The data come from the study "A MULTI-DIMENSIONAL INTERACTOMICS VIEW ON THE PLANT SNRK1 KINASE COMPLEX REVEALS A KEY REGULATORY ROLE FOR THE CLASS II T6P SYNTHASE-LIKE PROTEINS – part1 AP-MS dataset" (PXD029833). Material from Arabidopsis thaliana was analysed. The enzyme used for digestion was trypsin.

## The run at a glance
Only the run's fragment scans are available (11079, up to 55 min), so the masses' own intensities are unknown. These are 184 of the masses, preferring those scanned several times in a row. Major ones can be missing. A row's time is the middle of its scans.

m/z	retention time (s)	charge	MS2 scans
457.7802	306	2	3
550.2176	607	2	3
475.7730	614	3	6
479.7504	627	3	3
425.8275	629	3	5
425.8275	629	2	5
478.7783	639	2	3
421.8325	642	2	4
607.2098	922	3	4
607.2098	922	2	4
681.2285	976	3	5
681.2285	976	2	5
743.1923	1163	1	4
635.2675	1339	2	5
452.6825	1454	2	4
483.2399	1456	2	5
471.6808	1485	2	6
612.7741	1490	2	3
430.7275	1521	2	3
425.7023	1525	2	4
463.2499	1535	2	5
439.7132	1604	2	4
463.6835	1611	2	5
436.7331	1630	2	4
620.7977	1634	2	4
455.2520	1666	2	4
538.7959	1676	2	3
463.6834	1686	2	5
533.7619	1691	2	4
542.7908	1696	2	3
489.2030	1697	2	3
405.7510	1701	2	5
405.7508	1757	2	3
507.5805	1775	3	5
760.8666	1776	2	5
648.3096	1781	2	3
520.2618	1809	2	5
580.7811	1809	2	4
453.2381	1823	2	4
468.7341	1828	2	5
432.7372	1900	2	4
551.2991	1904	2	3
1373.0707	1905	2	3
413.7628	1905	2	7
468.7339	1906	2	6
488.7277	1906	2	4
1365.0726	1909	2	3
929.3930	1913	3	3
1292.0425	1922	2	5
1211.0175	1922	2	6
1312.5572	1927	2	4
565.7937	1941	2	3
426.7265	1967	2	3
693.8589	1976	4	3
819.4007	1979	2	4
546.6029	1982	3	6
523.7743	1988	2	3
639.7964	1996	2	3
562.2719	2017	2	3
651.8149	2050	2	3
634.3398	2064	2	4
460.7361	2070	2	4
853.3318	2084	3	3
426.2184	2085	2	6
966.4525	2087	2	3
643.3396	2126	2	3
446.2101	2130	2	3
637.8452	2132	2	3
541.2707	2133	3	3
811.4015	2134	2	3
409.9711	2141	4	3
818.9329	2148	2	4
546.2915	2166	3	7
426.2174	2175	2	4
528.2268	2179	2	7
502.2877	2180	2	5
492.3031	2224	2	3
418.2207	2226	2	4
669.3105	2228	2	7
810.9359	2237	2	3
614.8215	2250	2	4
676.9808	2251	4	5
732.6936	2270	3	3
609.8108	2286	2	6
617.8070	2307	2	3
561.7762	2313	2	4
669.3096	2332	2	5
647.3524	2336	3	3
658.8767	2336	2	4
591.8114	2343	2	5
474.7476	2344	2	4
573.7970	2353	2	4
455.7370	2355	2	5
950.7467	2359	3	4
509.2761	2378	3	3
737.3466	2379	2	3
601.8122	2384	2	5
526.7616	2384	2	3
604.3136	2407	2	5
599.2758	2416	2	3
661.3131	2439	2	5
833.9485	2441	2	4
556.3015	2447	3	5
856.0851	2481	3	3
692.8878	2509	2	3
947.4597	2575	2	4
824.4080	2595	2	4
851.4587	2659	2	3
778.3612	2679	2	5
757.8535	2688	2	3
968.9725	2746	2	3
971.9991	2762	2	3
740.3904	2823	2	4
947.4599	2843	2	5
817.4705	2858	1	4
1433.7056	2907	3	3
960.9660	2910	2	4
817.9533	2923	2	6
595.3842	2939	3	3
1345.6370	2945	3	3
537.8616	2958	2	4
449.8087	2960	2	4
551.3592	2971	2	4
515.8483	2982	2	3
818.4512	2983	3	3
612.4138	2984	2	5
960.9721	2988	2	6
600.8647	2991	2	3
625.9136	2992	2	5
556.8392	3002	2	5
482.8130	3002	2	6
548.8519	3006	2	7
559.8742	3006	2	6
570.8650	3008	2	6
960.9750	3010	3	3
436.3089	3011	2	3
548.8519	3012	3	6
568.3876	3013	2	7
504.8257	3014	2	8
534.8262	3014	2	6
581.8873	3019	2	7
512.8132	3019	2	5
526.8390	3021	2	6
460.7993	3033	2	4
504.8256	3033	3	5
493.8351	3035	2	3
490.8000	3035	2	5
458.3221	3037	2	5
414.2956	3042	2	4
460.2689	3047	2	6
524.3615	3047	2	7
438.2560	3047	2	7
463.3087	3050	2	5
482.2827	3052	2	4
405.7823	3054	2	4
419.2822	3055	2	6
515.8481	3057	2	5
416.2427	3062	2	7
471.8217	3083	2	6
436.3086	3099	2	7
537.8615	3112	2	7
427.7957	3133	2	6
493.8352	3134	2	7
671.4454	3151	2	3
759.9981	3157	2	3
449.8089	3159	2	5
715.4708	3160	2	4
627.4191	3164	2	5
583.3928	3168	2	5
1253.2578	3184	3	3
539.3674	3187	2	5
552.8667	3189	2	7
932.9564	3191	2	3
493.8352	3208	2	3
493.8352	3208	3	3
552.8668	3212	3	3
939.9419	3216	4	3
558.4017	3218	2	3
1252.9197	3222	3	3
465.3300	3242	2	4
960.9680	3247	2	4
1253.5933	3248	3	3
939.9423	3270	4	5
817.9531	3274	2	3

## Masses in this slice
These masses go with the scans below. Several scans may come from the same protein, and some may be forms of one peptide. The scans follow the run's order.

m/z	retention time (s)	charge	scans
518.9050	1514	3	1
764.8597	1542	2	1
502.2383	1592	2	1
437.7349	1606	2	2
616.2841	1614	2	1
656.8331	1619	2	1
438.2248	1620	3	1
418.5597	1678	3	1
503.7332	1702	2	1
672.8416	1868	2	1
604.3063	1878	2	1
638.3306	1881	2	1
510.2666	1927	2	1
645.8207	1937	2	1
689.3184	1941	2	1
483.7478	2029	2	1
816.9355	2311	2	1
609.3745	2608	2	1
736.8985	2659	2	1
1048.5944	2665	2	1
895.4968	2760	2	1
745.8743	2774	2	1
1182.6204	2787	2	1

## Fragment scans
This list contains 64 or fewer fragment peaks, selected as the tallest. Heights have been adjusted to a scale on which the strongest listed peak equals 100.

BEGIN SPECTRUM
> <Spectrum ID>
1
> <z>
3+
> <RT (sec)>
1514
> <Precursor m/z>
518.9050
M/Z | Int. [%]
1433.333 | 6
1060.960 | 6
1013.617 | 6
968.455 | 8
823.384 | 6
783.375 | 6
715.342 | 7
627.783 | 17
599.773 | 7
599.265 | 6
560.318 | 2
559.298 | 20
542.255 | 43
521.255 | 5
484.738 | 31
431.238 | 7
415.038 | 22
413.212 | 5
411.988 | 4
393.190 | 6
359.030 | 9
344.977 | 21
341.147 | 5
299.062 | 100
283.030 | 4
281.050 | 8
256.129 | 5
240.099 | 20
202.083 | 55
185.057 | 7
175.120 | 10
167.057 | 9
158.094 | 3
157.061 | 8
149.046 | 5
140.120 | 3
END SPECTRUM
Shortlist: {"SNVGNN[Deamidated]GAGSHQQQR": "probable"}
Source protein: F8M12.11 protein (F8M12.11, O81618)
Fragment matches: y1-NH3 = 158.094; y1 = 175.120; b2-NH3 = 185.057; b2 = 202.083; b4-NH3 = 341.147; y3 = 431.238; y9++ = 484.738; y10++ = 542.255; y4 = 559.298; y11++ = 599.265; y11++ M+1 = 599.773; y12++ = 627.783; y6 = 783.375; y7-NH3 = 823.384; y9 = 968.455

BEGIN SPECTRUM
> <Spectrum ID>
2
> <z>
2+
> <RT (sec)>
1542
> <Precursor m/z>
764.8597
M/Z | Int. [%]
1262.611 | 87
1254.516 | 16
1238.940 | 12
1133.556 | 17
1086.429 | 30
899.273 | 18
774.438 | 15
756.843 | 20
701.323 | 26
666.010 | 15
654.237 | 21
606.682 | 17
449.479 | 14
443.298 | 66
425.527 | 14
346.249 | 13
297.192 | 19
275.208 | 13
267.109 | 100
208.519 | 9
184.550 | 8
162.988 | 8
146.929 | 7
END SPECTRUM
Shortlist: {"HEEEETTETPAKK": "secure"}
Source protein: Probable nucleolar protein 5-2 (NOP5-2, Q9MAB3)
Fragment matches: b2 = 267.109; y2 = 275.208; internal PAK = 297.192; y3 = 346.249; y4 = 443.298; b5 = 654.237; y7 = 774.438; b9 = 1086.429; b11 = 1254.516; y11 = 1262.611

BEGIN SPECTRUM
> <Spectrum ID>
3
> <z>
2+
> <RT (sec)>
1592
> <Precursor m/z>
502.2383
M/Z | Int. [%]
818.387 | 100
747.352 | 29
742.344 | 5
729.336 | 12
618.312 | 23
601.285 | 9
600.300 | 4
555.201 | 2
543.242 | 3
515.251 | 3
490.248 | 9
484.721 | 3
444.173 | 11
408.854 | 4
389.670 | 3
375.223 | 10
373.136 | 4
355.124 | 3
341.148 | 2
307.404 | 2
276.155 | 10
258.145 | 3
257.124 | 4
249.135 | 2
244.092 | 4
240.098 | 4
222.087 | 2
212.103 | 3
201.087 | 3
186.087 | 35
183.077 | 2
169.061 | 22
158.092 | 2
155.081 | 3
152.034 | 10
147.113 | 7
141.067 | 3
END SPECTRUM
Shortlist: {"GQAEQDVEK": "secure"}
Source protein: a variant or close relative of Pumilio homolog 1 (APUM1, Q9ZW07)
Fragment matches: y1 = 147.113; a2 = 158.092; b2-NH3 = 169.061; internal AE-H2O = 183.077; b2 = 186.087; internal AE = 201.087; b3-NH3 = 240.098; internal QD = 244.092; b3 = 257.124; y2-H2O = 258.145; y2 = 276.155; internal EQD-H2O = 355.124; internal EQD = 373.136; y3 = 375.223; internal AEQD = 444.173; y4 = 490.248; y5-H2O = 600.300; y5-NH3 = 601.285; y5 = 618.312; y6-H2O = 729.336; y6 = 747.352; y7 = 818.387

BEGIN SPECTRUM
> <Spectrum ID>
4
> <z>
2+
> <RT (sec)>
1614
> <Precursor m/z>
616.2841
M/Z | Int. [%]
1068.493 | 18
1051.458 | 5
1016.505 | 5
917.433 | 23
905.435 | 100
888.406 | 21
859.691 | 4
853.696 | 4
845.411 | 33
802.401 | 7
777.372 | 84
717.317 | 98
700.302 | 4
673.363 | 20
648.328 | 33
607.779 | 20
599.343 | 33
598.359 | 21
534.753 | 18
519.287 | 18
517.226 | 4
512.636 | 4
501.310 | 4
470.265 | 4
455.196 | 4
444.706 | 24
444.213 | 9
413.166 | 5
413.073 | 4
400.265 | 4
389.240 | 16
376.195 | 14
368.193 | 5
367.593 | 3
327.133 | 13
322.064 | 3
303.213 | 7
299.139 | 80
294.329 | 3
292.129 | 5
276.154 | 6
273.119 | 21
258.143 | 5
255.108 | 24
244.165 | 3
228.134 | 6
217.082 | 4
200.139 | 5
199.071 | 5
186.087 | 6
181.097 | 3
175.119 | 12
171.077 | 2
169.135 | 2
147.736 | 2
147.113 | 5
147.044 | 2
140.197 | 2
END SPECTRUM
Shortlist: {"YYQEESERK": "secure"}
Source protein: Kinesin-like protein KIN-5C (KIN5C, P82266)
Fragment matches: y1 = 147.113; internal ES-H2O = 199.071; internal ES = 217.082; internal YQ = 292.129; a2 = 299.139; y2 = 303.213; b2 = 327.133; y7-H2O++ = 444.213; y7-NH3++ = 444.706; b3 = 455.196; y4 = 519.287; y8++ = 534.753; y5 = 648.328; y6 = 777.372; y7-NH3 = 888.406; y7 = 905.435; y8-NH3 = 1051.458; y8 = 1068.493

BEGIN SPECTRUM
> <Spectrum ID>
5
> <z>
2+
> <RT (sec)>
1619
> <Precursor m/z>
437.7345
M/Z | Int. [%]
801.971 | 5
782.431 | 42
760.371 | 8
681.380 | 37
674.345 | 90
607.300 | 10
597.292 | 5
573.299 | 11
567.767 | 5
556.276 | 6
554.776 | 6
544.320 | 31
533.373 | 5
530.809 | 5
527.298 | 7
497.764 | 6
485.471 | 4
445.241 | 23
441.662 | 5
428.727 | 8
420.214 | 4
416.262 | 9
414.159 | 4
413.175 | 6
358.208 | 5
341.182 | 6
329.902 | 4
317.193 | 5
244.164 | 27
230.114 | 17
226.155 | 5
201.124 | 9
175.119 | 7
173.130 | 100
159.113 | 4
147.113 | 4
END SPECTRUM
Shortlist: {"SLTQSNPK": "secure"}
Source protein: Protein STABILIZED1 (STA1, Q9ZT71)
Fragment matches: y1 = 147.113; a2 = 173.130; b2 = 201.124; y2-H2O = 226.155; internal TQ = 230.114; y2 = 244.164; y3-NH3 = 341.182; y3 = 358.208; p-H2O++ = 428.727; y4 = 445.241; y5-NH3 = 556.276; y5 = 573.299; y6 = 674.345
Looks chimeric with: VSDTQTHQVAAR, charge 3, m/z 438.22; its peaks: y1 = 175.119; y3 = 317.193; y4 = 416.262; y5 = 544.320; y6 = 681.380; y7 = 782.431

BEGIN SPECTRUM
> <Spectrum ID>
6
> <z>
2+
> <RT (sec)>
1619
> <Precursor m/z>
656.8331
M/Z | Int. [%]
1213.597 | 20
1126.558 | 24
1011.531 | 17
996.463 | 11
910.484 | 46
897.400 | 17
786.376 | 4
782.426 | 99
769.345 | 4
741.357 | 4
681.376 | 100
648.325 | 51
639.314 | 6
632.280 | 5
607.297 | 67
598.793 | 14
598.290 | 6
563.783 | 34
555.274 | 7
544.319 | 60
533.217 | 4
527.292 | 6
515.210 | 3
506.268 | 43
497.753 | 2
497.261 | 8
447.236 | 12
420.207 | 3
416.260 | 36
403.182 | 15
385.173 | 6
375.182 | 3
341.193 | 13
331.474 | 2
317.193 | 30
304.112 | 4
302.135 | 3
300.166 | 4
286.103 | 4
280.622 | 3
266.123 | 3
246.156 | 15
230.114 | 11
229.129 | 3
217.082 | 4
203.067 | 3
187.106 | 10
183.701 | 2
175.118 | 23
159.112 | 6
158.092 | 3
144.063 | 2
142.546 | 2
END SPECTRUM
Shortlist: {"VSDTQTHQVAAR": "secure"}
Source protein: Ubiquitin carboxyl-terminal hydrolase 26 (AT9943_LOCUS13164, A0A7G2ESJ4)
Fragment matches: y1-NH3 = 158.092; a2 = 159.112; y1 = 175.118; b2 = 187.106; internal SD = 203.067; internal DT = 217.082; y2-NH3 = 229.129; internal TQ = 230.114; y2 = 246.156; internal HQ = 266.123; internal SDT-H2O = 286.103; y3-NH3 = 300.166; b3 = 302.135; internal SDT = 304.112; y3 = 317.193; y6++ = 341.193; b7++ = 385.173; b4 = 403.182; y4 = 416.260; y8-NH3++ = 447.236; y9-H2O++ = 497.261; y9-NH3++ = 497.753; y9++ = 506.268; y5-NH3 = 527.292; y5 = 544.319; y10-NH3++ = 555.274; y10++ = 563.783; y11-H2O++ = 598.290; y11++ = 607.297; b6 = 632.280; p-NH3++ = 648.325; y6 = 681.376; b7 = 769.345; y7 = 782.426; b8 = 897.400; y8 = 910.484; b9 = 996.463; y9 = 1011.531; y10 = 1126.558; y11 = 1213.597

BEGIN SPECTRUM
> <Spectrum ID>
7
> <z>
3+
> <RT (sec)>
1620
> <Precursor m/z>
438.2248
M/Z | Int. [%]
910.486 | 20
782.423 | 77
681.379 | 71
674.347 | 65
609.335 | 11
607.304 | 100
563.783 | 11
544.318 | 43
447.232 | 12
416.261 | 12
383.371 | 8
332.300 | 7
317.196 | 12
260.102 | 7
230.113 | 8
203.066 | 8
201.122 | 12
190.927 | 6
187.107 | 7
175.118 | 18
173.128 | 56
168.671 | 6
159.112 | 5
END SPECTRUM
Same neutral mass as scan 6, in a different charge state and at about the same time. The peaks in common include that scan's y3, y4, y5, y6, y7, y8, y10++ and y11++.
Shortlist: {"VSDTQTHQVAAR": "secure"}
Source protein: Ubiquitin carboxyl-terminal hydrolase 26 (AT9943_LOCUS13164, A0A7G2ESJ4)
Fragment matches: a2 = 159.112; y1 = 175.118; b2 = 187.107; internal SD = 203.066; internal TQ = 230.113; y3 = 317.196; y4 = 416.261; y8-NH3++ = 447.232; y5 = 544.318; y10++ = 563.783; y11++ = 607.304; y6 = 681.379; y7 = 782.423; y8 = 910.486

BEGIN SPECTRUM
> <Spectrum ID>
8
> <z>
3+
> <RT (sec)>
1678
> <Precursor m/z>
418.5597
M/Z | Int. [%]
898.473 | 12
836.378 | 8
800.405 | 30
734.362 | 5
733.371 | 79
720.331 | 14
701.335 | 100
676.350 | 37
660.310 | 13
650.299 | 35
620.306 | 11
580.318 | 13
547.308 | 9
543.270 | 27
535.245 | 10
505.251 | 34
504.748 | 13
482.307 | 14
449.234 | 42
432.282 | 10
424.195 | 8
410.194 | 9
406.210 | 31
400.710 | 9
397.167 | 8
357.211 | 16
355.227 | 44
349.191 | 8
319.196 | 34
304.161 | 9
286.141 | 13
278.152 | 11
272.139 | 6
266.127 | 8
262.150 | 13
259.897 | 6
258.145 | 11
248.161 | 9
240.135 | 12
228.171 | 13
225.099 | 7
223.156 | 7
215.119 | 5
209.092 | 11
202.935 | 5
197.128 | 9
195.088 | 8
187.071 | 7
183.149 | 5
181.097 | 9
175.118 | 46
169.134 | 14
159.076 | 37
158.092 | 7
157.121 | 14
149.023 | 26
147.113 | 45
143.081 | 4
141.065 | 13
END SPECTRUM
Shortlist: {"VKEPVGTHGAMK": "secure"}
Source protein: F7F22.4 (Q9SHN6)
Fragment matches: y1 = 147.113; b2 = 228.171; internal VGT-H2O = 240.135; internal VGT = 258.145; internal HGA = 266.127; y5++ = 272.139; y2 = 278.152; y3 = 349.191; b3 = 357.211; internal HGAM = 397.167; y8++ = 400.710; y4 = 406.210; y9++ = 449.234; y10-H2O++ = 504.748; y10-NH3++ = 505.251; y5 = 543.270; y7 = 701.335; y8 = 800.405
Looks chimeric with: TGEDIATK, charge 2, m/z 417.71; its peaks: b2 = 159.076; y2 = 248.161; y3 = 319.196; y4 = 432.282; y5 = 547.308; y6 = 676.350; y7 = 733.371

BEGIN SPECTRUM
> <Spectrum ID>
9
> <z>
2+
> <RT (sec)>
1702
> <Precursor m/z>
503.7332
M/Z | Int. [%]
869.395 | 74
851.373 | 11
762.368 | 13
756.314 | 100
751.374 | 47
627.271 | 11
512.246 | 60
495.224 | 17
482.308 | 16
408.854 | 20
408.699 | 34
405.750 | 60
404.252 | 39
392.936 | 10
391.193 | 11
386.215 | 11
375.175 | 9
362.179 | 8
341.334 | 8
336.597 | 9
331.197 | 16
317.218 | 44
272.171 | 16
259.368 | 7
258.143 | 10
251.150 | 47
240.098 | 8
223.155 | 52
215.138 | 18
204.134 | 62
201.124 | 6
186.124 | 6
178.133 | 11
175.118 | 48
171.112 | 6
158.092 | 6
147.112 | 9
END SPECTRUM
Shortlist: {"HLEDYSSR": "probable"}
Source protein: mRNA guanylyltransferase (At3g09100, F4IYM6)
Fragment matches: y1-NH3 = 158.092; y1 = 175.118; a2 = 223.155; b2 = 251.150; b3-H2O = 362.179; b4 = 495.224; y4 = 512.246; y5 = 627.271; y6 = 756.314; y7 = 869.395

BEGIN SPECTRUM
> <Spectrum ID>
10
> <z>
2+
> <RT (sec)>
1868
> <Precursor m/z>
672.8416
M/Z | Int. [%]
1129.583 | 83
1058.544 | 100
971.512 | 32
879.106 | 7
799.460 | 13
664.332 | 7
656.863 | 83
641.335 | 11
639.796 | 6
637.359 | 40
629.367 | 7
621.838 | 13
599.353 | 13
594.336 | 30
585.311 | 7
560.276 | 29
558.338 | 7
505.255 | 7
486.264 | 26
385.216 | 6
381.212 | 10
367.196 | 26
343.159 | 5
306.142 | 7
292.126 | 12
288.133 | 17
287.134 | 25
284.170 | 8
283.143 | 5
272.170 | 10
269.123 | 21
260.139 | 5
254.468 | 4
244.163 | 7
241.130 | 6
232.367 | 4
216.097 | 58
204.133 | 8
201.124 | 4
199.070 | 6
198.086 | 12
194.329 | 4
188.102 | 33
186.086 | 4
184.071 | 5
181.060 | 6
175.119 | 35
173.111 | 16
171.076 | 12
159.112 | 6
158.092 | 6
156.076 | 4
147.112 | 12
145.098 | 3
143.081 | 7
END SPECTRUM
Shortlist: {"NTASGDSIITTHK": "secure"}
Source protein: hypothetical protein (AT9943_LOCUS4307, A0A7G2E2D3)
Fragment matches: y1 = 147.112; a2 = 188.102; b2-H2O = 198.086; b2-NH3 = 199.070; internal SI = 201.124; b2 = 216.097; b3-H2O = 269.123; y2 = 284.170; b3 = 287.134; y3 = 385.216; y4 = 486.264; y5 = 599.353; p-NH3++ = 664.332; y7 = 799.460; y9 = 971.512; y10 = 1058.544; y11 = 1129.583

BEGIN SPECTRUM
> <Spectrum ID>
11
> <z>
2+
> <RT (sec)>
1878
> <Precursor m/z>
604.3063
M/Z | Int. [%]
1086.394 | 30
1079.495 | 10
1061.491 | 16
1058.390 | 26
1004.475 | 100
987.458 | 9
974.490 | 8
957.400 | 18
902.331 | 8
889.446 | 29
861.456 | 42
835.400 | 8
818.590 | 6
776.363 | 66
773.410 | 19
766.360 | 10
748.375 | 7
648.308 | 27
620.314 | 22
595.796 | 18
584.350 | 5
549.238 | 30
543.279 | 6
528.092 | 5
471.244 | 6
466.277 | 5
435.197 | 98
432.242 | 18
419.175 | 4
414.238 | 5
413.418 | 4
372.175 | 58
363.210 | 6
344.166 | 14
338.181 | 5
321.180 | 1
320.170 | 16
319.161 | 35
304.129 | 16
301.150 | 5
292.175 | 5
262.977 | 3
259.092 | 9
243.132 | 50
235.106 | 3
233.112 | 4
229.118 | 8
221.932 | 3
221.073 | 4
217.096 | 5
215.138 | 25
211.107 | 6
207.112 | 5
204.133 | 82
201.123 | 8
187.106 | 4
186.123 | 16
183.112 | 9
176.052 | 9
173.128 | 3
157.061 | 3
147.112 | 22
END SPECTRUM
Shortlist: no peptide assigned

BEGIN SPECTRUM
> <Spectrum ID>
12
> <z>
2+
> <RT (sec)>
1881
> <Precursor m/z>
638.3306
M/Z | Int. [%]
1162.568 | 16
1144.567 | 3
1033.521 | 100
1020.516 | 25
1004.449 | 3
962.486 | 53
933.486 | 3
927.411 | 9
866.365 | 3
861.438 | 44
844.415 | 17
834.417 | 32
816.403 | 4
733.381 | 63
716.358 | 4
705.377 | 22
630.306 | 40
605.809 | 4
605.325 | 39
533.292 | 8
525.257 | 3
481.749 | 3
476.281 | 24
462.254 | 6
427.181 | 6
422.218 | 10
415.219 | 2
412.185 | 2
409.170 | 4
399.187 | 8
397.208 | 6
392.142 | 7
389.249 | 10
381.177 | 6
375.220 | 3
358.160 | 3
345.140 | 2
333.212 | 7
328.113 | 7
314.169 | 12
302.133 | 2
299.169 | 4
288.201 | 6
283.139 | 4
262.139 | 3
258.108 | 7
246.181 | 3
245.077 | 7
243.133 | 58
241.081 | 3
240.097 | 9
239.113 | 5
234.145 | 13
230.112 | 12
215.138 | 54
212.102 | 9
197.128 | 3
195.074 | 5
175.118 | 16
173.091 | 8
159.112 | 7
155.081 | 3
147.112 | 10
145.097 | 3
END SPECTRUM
Shortlist: {"LEATQQESTIR": "secure"}
Source protein: DUF724 domain-containing protein 3 (DUF3, Q9FZD9)
Fragment matches: internal AT-CO = 145.097; internal AT-H2O = 155.081; internal AT = 173.091; y1 = 175.118; internal TQ-H2O = 212.102; a2 = 215.138; internal TQ = 230.112; b2 = 243.133; y2 = 288.201; internal EAT = 302.133; b3 = 314.169; y3 = 389.249; b4-H2O = 397.208; b4 = 415.219; y7-H2O++ = 422.218; y4 = 476.281; y8++ = 481.749; y5 = 605.325; y6-NH3 = 716.358; y6 = 733.381; y7-NH3 = 844.415; y7 = 861.438; y8 = 962.486; y9 = 1033.521; y10-H2O = 1144.567; y10 = 1162.568
Looks chimeric with: QESVEATAEVSK, charge 2, m/z 639.31; its peaks: y1 = 147.112; y2 = 234.145; b2 = 258.108; y3 = 333.212; b3 = 345.140; y4 = 462.254; y5 = 533.292; y7 = 705.377; y8 = 834.417; y9 = 933.486; y10 = 1020.516

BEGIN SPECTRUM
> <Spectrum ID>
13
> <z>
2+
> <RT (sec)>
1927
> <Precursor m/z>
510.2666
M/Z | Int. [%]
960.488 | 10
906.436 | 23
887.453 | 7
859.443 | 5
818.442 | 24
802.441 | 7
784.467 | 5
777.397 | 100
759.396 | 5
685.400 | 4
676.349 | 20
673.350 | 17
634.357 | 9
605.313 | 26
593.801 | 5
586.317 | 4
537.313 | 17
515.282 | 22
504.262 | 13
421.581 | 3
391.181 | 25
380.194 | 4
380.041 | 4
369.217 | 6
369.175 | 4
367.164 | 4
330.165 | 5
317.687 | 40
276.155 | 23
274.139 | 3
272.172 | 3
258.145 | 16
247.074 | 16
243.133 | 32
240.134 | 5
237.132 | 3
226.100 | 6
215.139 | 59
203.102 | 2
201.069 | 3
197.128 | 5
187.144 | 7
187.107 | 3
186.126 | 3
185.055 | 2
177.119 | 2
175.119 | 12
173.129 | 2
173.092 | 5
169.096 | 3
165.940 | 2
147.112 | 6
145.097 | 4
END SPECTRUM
Shortlist: {"LETATIDEK": "secure"}
Source protein: a variant or close relative of Pumilio homolog 1 (APUM1, Q9ZW07)
Fragment matches: internal TA-CO = 145.097; y1 = 147.112; internal TA = 173.092; a2 = 215.139; b2 = 243.133; y2-H2O = 258.145; internal TAT = 274.139; y2 = 276.155; y6-NH3++ = 330.165; y7-H2O++ = 380.194; y3 = 391.181; y4 = 504.262; y5 = 605.313; y6 = 676.349; y7 = 777.397; y8 = 906.436

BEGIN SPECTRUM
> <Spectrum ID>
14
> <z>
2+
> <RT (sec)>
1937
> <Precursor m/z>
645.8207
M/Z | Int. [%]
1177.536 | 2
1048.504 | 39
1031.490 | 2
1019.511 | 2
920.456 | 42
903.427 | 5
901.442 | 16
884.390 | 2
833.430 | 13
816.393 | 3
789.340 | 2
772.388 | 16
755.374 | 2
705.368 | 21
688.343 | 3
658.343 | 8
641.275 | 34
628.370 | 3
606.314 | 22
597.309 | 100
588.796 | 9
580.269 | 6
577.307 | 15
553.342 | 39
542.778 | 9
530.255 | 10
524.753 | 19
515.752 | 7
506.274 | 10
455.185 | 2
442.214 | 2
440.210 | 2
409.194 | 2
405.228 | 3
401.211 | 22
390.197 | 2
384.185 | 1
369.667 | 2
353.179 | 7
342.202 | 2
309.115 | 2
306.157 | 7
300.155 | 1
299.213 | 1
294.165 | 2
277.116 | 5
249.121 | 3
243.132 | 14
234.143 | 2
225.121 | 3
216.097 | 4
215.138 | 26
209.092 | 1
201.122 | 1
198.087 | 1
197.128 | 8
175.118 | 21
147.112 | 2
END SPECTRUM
Shortlist: {"LEFENKEPER": "secure"}
Source protein: Protein STABILIZED1 (STA1, Q9ZT71)
Fragment matches: y1 = 175.118; a2 = 215.138; b2-H2O = 225.121; b2 = 243.132; y3-NH3 = 384.185; b3 = 390.197; y3 = 401.211; y7-H2O++ = 442.214; y8-H2O++ = 515.752; y8++ = 524.753; y4 = 530.255; y9-H2O++ = 580.269; y5 = 658.343; y6-NH3 = 755.374; y6 = 772.388; y7-NH3 = 884.390; y7 = 901.442; y8-NH3 = 1031.490; y8 = 1048.504; y9 = 1177.536

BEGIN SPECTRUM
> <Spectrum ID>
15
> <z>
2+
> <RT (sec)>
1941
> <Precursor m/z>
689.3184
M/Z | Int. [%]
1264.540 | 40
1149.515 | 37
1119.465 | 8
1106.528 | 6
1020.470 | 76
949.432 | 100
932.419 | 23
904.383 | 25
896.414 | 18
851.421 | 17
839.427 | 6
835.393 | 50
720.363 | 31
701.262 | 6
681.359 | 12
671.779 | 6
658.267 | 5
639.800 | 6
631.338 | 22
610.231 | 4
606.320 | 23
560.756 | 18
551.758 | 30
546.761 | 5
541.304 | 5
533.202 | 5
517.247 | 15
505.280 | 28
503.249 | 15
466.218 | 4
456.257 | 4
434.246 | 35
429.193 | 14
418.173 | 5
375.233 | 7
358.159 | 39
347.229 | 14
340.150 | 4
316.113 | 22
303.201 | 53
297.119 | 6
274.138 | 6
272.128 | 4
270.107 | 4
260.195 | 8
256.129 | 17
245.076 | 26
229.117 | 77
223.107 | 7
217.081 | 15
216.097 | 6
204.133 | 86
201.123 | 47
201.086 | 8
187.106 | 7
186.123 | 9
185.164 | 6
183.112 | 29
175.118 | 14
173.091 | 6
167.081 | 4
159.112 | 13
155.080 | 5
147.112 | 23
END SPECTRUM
Shortlist: {"LDEANDNTAMVGK": "secure"}
Source protein: Protein STABILIZED1 (STA1, Q9ZT71)
Fragment matches: y1 = 147.112; internal TA-H2O = 155.080; internal TA = 173.091; y2-H2O = 186.123; y2-NH3 = 187.106; internal EA = 201.086; a2 = 201.123; y2 = 204.133; internal NT = 216.097; internal DE-CO = 217.081; b2 = 229.117; internal DE = 245.076; y3 = 303.201; internal DEA = 316.113; b3-H2O = 340.150; b3 = 358.159; internal NTAM = 418.173; b4 = 429.193; y4 = 434.246; y9-H2O++ = 466.218; y5 = 505.280; y6 = 606.320; b6 = 658.267; y7 = 720.363; y8 = 835.393; y9-NH3 = 932.419; y9 = 949.432; y10 = 1020.470; y11 = 1149.515; y12 = 1264.540

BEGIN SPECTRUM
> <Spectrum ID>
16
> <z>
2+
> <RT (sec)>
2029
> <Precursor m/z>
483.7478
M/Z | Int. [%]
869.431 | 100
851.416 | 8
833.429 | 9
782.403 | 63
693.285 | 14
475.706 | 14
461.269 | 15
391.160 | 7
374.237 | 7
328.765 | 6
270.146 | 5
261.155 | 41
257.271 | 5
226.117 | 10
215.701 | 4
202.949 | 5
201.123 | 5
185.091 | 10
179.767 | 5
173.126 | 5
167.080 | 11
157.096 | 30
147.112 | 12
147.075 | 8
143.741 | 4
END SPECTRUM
Shortlist: {"PSSSFSINK": "secure"}
Source protein: THO complex subunit 4C (ALY3, Q94EH8)
Fragment matches: y1 = 147.112; a2 = 157.096; b2-H2O = 167.080; internal SI-CO = 173.126; b2 = 185.091; internal SI = 201.123; y2 = 261.155; y3 = 374.237; y4 = 461.269; y7 = 782.403; y8-H2O = 851.416; y8 = 869.431

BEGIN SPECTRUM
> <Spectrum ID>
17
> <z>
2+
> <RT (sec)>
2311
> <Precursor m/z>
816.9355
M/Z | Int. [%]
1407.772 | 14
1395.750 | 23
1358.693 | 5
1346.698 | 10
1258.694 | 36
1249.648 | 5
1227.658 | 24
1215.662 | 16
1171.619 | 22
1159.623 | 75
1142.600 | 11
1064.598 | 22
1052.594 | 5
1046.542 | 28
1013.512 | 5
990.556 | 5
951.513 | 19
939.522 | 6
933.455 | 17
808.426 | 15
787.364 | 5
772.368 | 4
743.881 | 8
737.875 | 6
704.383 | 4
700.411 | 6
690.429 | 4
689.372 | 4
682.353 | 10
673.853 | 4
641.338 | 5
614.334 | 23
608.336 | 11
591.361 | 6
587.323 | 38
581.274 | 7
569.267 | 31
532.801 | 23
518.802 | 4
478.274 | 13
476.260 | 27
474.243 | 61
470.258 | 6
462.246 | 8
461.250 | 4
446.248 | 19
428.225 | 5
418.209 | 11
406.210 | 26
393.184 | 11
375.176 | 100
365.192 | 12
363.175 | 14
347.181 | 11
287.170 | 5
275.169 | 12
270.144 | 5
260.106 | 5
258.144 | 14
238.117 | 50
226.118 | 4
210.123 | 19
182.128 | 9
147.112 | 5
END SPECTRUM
Shortlist: not identified

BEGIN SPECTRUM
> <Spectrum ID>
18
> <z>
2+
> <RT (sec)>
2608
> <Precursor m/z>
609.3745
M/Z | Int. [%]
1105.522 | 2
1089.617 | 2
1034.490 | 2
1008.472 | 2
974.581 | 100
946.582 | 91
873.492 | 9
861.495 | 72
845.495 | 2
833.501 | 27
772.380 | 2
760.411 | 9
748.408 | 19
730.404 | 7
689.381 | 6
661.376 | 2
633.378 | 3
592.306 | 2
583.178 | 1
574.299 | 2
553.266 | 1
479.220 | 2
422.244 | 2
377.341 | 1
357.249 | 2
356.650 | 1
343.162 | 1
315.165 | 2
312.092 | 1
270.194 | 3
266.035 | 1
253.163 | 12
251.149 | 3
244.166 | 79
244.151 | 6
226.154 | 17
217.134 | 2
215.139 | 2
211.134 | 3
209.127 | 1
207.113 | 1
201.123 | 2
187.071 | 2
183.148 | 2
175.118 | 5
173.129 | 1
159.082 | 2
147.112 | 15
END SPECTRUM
Shortlist: {"LRPFFSLIPK": "secure"}
Source protein: 26S proteasome non-ATPase regulatory subunit 11 homolog (RPN6, Q9LP45)
Fragment matches: y1 = 147.112; internal SL-CO = 173.129; internal SL = 201.123; y2-H2O = 226.154; y2 = 244.166; b2-NH3 = 253.163; b2 = 270.194; y3 = 357.249; b7-H2O++ = 422.244; b5 = 661.376; b6-H2O = 730.404; b6 = 748.408; y7-H2O = 833.501; b7 = 861.495; a8 = 946.582; b8 = 974.581

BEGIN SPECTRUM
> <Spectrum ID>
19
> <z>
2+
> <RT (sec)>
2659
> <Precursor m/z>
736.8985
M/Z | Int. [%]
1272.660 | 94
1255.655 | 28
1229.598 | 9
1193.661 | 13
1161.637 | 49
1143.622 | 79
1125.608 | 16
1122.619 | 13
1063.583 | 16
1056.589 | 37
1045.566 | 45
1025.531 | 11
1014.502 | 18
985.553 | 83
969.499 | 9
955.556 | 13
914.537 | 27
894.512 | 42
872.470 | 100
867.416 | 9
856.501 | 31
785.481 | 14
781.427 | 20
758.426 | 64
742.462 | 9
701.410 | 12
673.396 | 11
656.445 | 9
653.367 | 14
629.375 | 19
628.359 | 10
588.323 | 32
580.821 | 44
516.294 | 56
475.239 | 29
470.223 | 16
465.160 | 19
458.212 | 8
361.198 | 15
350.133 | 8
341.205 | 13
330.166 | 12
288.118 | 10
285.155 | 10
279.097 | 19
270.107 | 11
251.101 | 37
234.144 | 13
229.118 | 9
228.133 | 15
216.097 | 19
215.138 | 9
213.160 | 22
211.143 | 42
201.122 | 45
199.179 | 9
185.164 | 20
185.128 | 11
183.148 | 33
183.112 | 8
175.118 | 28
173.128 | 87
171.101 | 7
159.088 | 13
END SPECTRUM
Shortlist: {"TVESALNGLINWR": "secure"}
Source protein: Ribosomal protein L1p/L10e family (T20N10_10, Q9LXT5)
Fragment matches: a2 = 173.128; y1 = 175.118; b2-H2O = 183.112; internal AL = 185.128; b2 = 201.122; internal LN = 228.133; internal VE = 229.118; internal ESA-H2O = 270.107; internal LNG = 285.155; internal ESA = 288.118; b3 = 330.166; y2 = 361.198; y3-NH3 = 458.212; b5-H2O = 470.223; y3 = 475.239; y4 = 588.323; y5 = 701.410; y6 = 758.426; y7 = 872.470; y8 = 985.553; y9 = 1056.589; y10-H2O = 1125.608; y10 = 1143.622; y11 = 1272.660

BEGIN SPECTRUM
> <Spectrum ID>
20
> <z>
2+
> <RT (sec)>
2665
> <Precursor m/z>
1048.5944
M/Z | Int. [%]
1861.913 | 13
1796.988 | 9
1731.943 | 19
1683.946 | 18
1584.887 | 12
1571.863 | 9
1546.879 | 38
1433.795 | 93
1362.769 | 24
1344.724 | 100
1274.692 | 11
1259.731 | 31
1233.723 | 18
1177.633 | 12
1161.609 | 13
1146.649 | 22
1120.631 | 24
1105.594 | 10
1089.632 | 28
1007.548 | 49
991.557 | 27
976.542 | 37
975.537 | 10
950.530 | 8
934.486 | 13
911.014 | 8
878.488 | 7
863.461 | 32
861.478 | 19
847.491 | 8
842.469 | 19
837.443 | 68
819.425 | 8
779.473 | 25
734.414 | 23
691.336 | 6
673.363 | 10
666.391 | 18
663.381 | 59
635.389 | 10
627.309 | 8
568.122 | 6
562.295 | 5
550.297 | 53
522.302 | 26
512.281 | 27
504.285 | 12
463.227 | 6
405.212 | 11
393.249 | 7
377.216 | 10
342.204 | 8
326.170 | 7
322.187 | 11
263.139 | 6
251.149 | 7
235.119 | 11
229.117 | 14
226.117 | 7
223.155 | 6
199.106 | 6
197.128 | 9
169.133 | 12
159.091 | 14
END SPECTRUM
Shortlist: {"VEIAHIAELIGLPLDHVEK": "secure"}
Source protein: 26S proteasome non-ATPase regulatory subunit 11 homolog (RPN6, Q9LP45)
Fragment matches: internal HI-CO = 223.155; b2 = 229.117; internal HI = 251.149; internal IAH = 322.187; internal PLD = 326.170; b3 = 342.204; internal PLDH = 463.227; y4 = 512.281; a5 = 522.302; b5 = 550.297; internal PLDHV = 562.295; y5 = 627.309; a6 = 635.389; b6 = 663.381; y12-NH3++ = 673.363; internal PLDHVE = 691.336; b7 = 734.414; y7 = 837.443; y15++ = 842.469; b16++ = 861.478; b8 = 863.461; b17++ = 911.014; y8 = 950.530; b18++ = 975.537; b9 = 976.542; y9 = 1007.548; b10 = 1089.632; y10 = 1120.631; b11 = 1146.649; y11 = 1233.723; b12 = 1259.731; y12 = 1362.769; y13 = 1433.795; y14 = 1546.879; b15 = 1584.887; y15 = 1683.946

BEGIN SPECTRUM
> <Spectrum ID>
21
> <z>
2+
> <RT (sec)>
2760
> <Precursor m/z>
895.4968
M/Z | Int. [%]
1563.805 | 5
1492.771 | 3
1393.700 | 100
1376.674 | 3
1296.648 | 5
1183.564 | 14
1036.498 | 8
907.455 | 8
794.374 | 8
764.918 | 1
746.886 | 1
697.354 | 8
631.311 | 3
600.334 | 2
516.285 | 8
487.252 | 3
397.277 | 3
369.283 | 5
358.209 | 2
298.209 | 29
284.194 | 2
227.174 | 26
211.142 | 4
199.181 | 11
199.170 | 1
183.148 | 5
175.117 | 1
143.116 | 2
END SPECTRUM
Shortlist: {"LLAVPLFELYDNVQR": "secure"}
Source protein: Pre-mRNA cleavage factor Im 25 kDa subunit 2 (CFIS2, Q8GXS3)
Fragment matches: y1 = 175.117; internal PL-CO = 183.148; a2 = 199.181; internal PL = 211.142; b2 = 227.174; internal LAV = 284.194; b3 = 298.209; internal PLF = 358.209; a4 = 369.283; b4 = 397.277; internal PLFE = 487.252; y4 = 516.285; internal PLFEL = 600.334; y5 = 631.311; y11++ = 697.354; y12++ = 746.886; y6 = 794.374; y7 = 907.455; y8 = 1036.498; y9 = 1183.564; y10 = 1296.648; y11-NH3 = 1376.674; y11 = 1393.700; y12 = 1492.771; y13 = 1563.805

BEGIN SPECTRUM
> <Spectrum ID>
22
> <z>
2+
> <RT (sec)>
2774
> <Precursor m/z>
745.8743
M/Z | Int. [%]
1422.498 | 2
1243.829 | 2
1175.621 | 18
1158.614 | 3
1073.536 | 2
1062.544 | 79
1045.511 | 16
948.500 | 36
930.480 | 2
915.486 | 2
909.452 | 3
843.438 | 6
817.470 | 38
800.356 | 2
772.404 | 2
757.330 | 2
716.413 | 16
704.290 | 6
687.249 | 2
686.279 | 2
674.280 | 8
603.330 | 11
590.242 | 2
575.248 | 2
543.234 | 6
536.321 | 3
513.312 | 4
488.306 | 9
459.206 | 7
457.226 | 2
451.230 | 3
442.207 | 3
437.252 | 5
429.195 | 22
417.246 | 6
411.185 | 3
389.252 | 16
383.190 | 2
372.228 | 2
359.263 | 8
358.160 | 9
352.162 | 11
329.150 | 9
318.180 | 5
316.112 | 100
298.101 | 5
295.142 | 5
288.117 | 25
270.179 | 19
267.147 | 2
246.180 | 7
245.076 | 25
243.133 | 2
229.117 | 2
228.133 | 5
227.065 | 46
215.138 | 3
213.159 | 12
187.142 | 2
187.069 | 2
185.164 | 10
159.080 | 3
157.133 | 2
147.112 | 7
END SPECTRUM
Shortlist: {"[Acetyl]-SDALNMTLDEIVK": "secure"}
Source protein: THO complex subunit 4C (ALY3, Q94EH8)
Fragment matches: y1 = 147.112; internal IV-CO = 185.164; internal DA = 187.069; internal TL-CO = 187.142; internal IV = 213.159; internal TL = 215.138; b2-H2O = 227.065; internal LN = 228.133; internal LD = 229.117; internal EI = 243.133; b2 = 245.076; y2 = 246.180; a3 = 288.117; b3-H2O = 298.101; b3 = 316.112; internal LDE = 358.160; y3 = 359.263; b4-H2O = 411.185; b4 = 429.195; internal DEIV = 457.226; internal TLDE = 459.206; y4 = 488.306; b5 = 543.234; y5 = 603.330; b6 = 674.280; y6 = 716.413; y8 = 948.500; y9-NH3 = 1045.511; y9 = 1062.544; y10 = 1175.621

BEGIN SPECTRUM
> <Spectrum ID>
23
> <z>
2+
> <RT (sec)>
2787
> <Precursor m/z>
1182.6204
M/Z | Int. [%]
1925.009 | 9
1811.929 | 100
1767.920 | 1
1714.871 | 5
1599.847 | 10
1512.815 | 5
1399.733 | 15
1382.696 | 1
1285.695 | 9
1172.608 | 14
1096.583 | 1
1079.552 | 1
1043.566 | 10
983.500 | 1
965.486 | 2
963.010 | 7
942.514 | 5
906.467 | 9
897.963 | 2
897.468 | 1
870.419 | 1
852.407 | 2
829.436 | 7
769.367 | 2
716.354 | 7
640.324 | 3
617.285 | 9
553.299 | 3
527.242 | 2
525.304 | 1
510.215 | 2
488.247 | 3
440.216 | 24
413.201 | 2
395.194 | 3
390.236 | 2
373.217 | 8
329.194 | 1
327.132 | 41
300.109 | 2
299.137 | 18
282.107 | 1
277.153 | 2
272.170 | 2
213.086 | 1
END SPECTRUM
Shortlist: {"YYILPDSLNLETLLVEDTPR": "secure"}
Source protein: Small nuclear ribonucleoprotein SmD1a (SMD1A, Q9SSF1) (or a close relative)
Fragment matches: internal PD = 213.086; y2 = 272.170; internal YI = 277.153; a2 = 299.137; b2 = 327.132; y3 = 373.217; internal YIL = 390.236; internal LPDS = 413.201; b3 = 440.216; y4 = 488.247; a4 = 525.304; internal PDSLN = 527.242; b4 = 553.299; y5 = 617.285; internal PDSLNL = 640.324; y6 = 716.354; y7 = 829.436; b7 = 852.407; y16-H2O++ = 897.468; y16-NH3++ = 897.963; y16++ = 906.467; y8 = 942.514; y17++ = 963.010; b8 = 965.486; y9 = 1043.566; y10 = 1172.608; y11 = 1285.695; y12-NH3 = 1382.696; y12 = 1399.733; y13 = 1512.815; y14 = 1599.847; y15 = 1714.871; y16 = 1811.929; y17 = 1925.009

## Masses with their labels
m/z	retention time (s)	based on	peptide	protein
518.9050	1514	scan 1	SNVGNN[Deamidated]GAGSHQQQR	F8M12.11
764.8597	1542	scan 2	HEEEETTETPAKK	NOP5-2
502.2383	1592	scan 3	GQAEQDVEK	a variant or close relative of APUM1
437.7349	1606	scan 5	SLTQSNPK	STA1
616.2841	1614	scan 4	YYQEESERK	KIN5C
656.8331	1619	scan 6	VSDTQTHQVAAR	Ubiquitin carboxyl-terminal hydrolase 26 (A0A7G2ESJ4)
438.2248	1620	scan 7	VSDTQTHQVAAR	Ubiquitin carboxyl-terminal hydrolase 26 (A0A7G2ESJ4)
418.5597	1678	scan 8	VKEPVGTHGAMK	F7F22.4 (Q9SHN6)
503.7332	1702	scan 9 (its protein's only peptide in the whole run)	HLEDYSSR	mRNA guanylyltransferase (F4IYM6) (rests on one peptide)
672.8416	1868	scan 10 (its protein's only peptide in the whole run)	NTASGDSIITTHK	hypothetical protein (A0A7G2E2D3) (rests on one peptide)
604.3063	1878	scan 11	unassigned	-
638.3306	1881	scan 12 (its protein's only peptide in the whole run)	LEATQQESTIR	DUF3 (rests on one peptide)
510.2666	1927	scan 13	LETATIDEK	a variant or close relative of APUM1
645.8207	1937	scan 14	LEFENKEPER	STA1
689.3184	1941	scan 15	LDEANDNTAMVGK	STA1
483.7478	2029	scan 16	PSSSFSINK	ALY3
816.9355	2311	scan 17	unassigned	-
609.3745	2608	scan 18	LRPFFSLIPK	RPN6
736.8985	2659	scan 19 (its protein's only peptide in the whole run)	TVESALNGLINWR	Ribosomal protein L1p/L10e family (Q9LXT5) (rests on one peptide)
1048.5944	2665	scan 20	VEIAHIAELIGLPLDHVEK	RPN6
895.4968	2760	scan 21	LLAVPLFELYDNVQR	CFIS2
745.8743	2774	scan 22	[Acetyl]-SDALNMTLDEIVK	ALY3
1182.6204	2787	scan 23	YYILPDSLNLETLLVEDTPR	SMD1A (or a close relative)

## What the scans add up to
- Scans 3 and 13: 2 peptides of Pumilio homolog 1 (APUM1, Q9ZW07) or of its close relatives.
- Scans 5, 14 and 15: 3 peptides of Protein STABILIZED1 (STA1, Q9ZT71). These scans cover residues 378-385, 558-570 and 736-745 of its 1029 residues.
- Scans 16 and 22: 2 peptides of THO complex subunit 4C (ALY3, Q94EH8). These scans cover residues 2-14 and 66-74 of its 295 residues.
- Scans 18 and 20: 2 peptides of 26S proteasome non-ATPase regulatory subunit 11 homolog (RPN6, Q9LP45). These scans cover residues 70-79 and 341-359 of its 419 residues.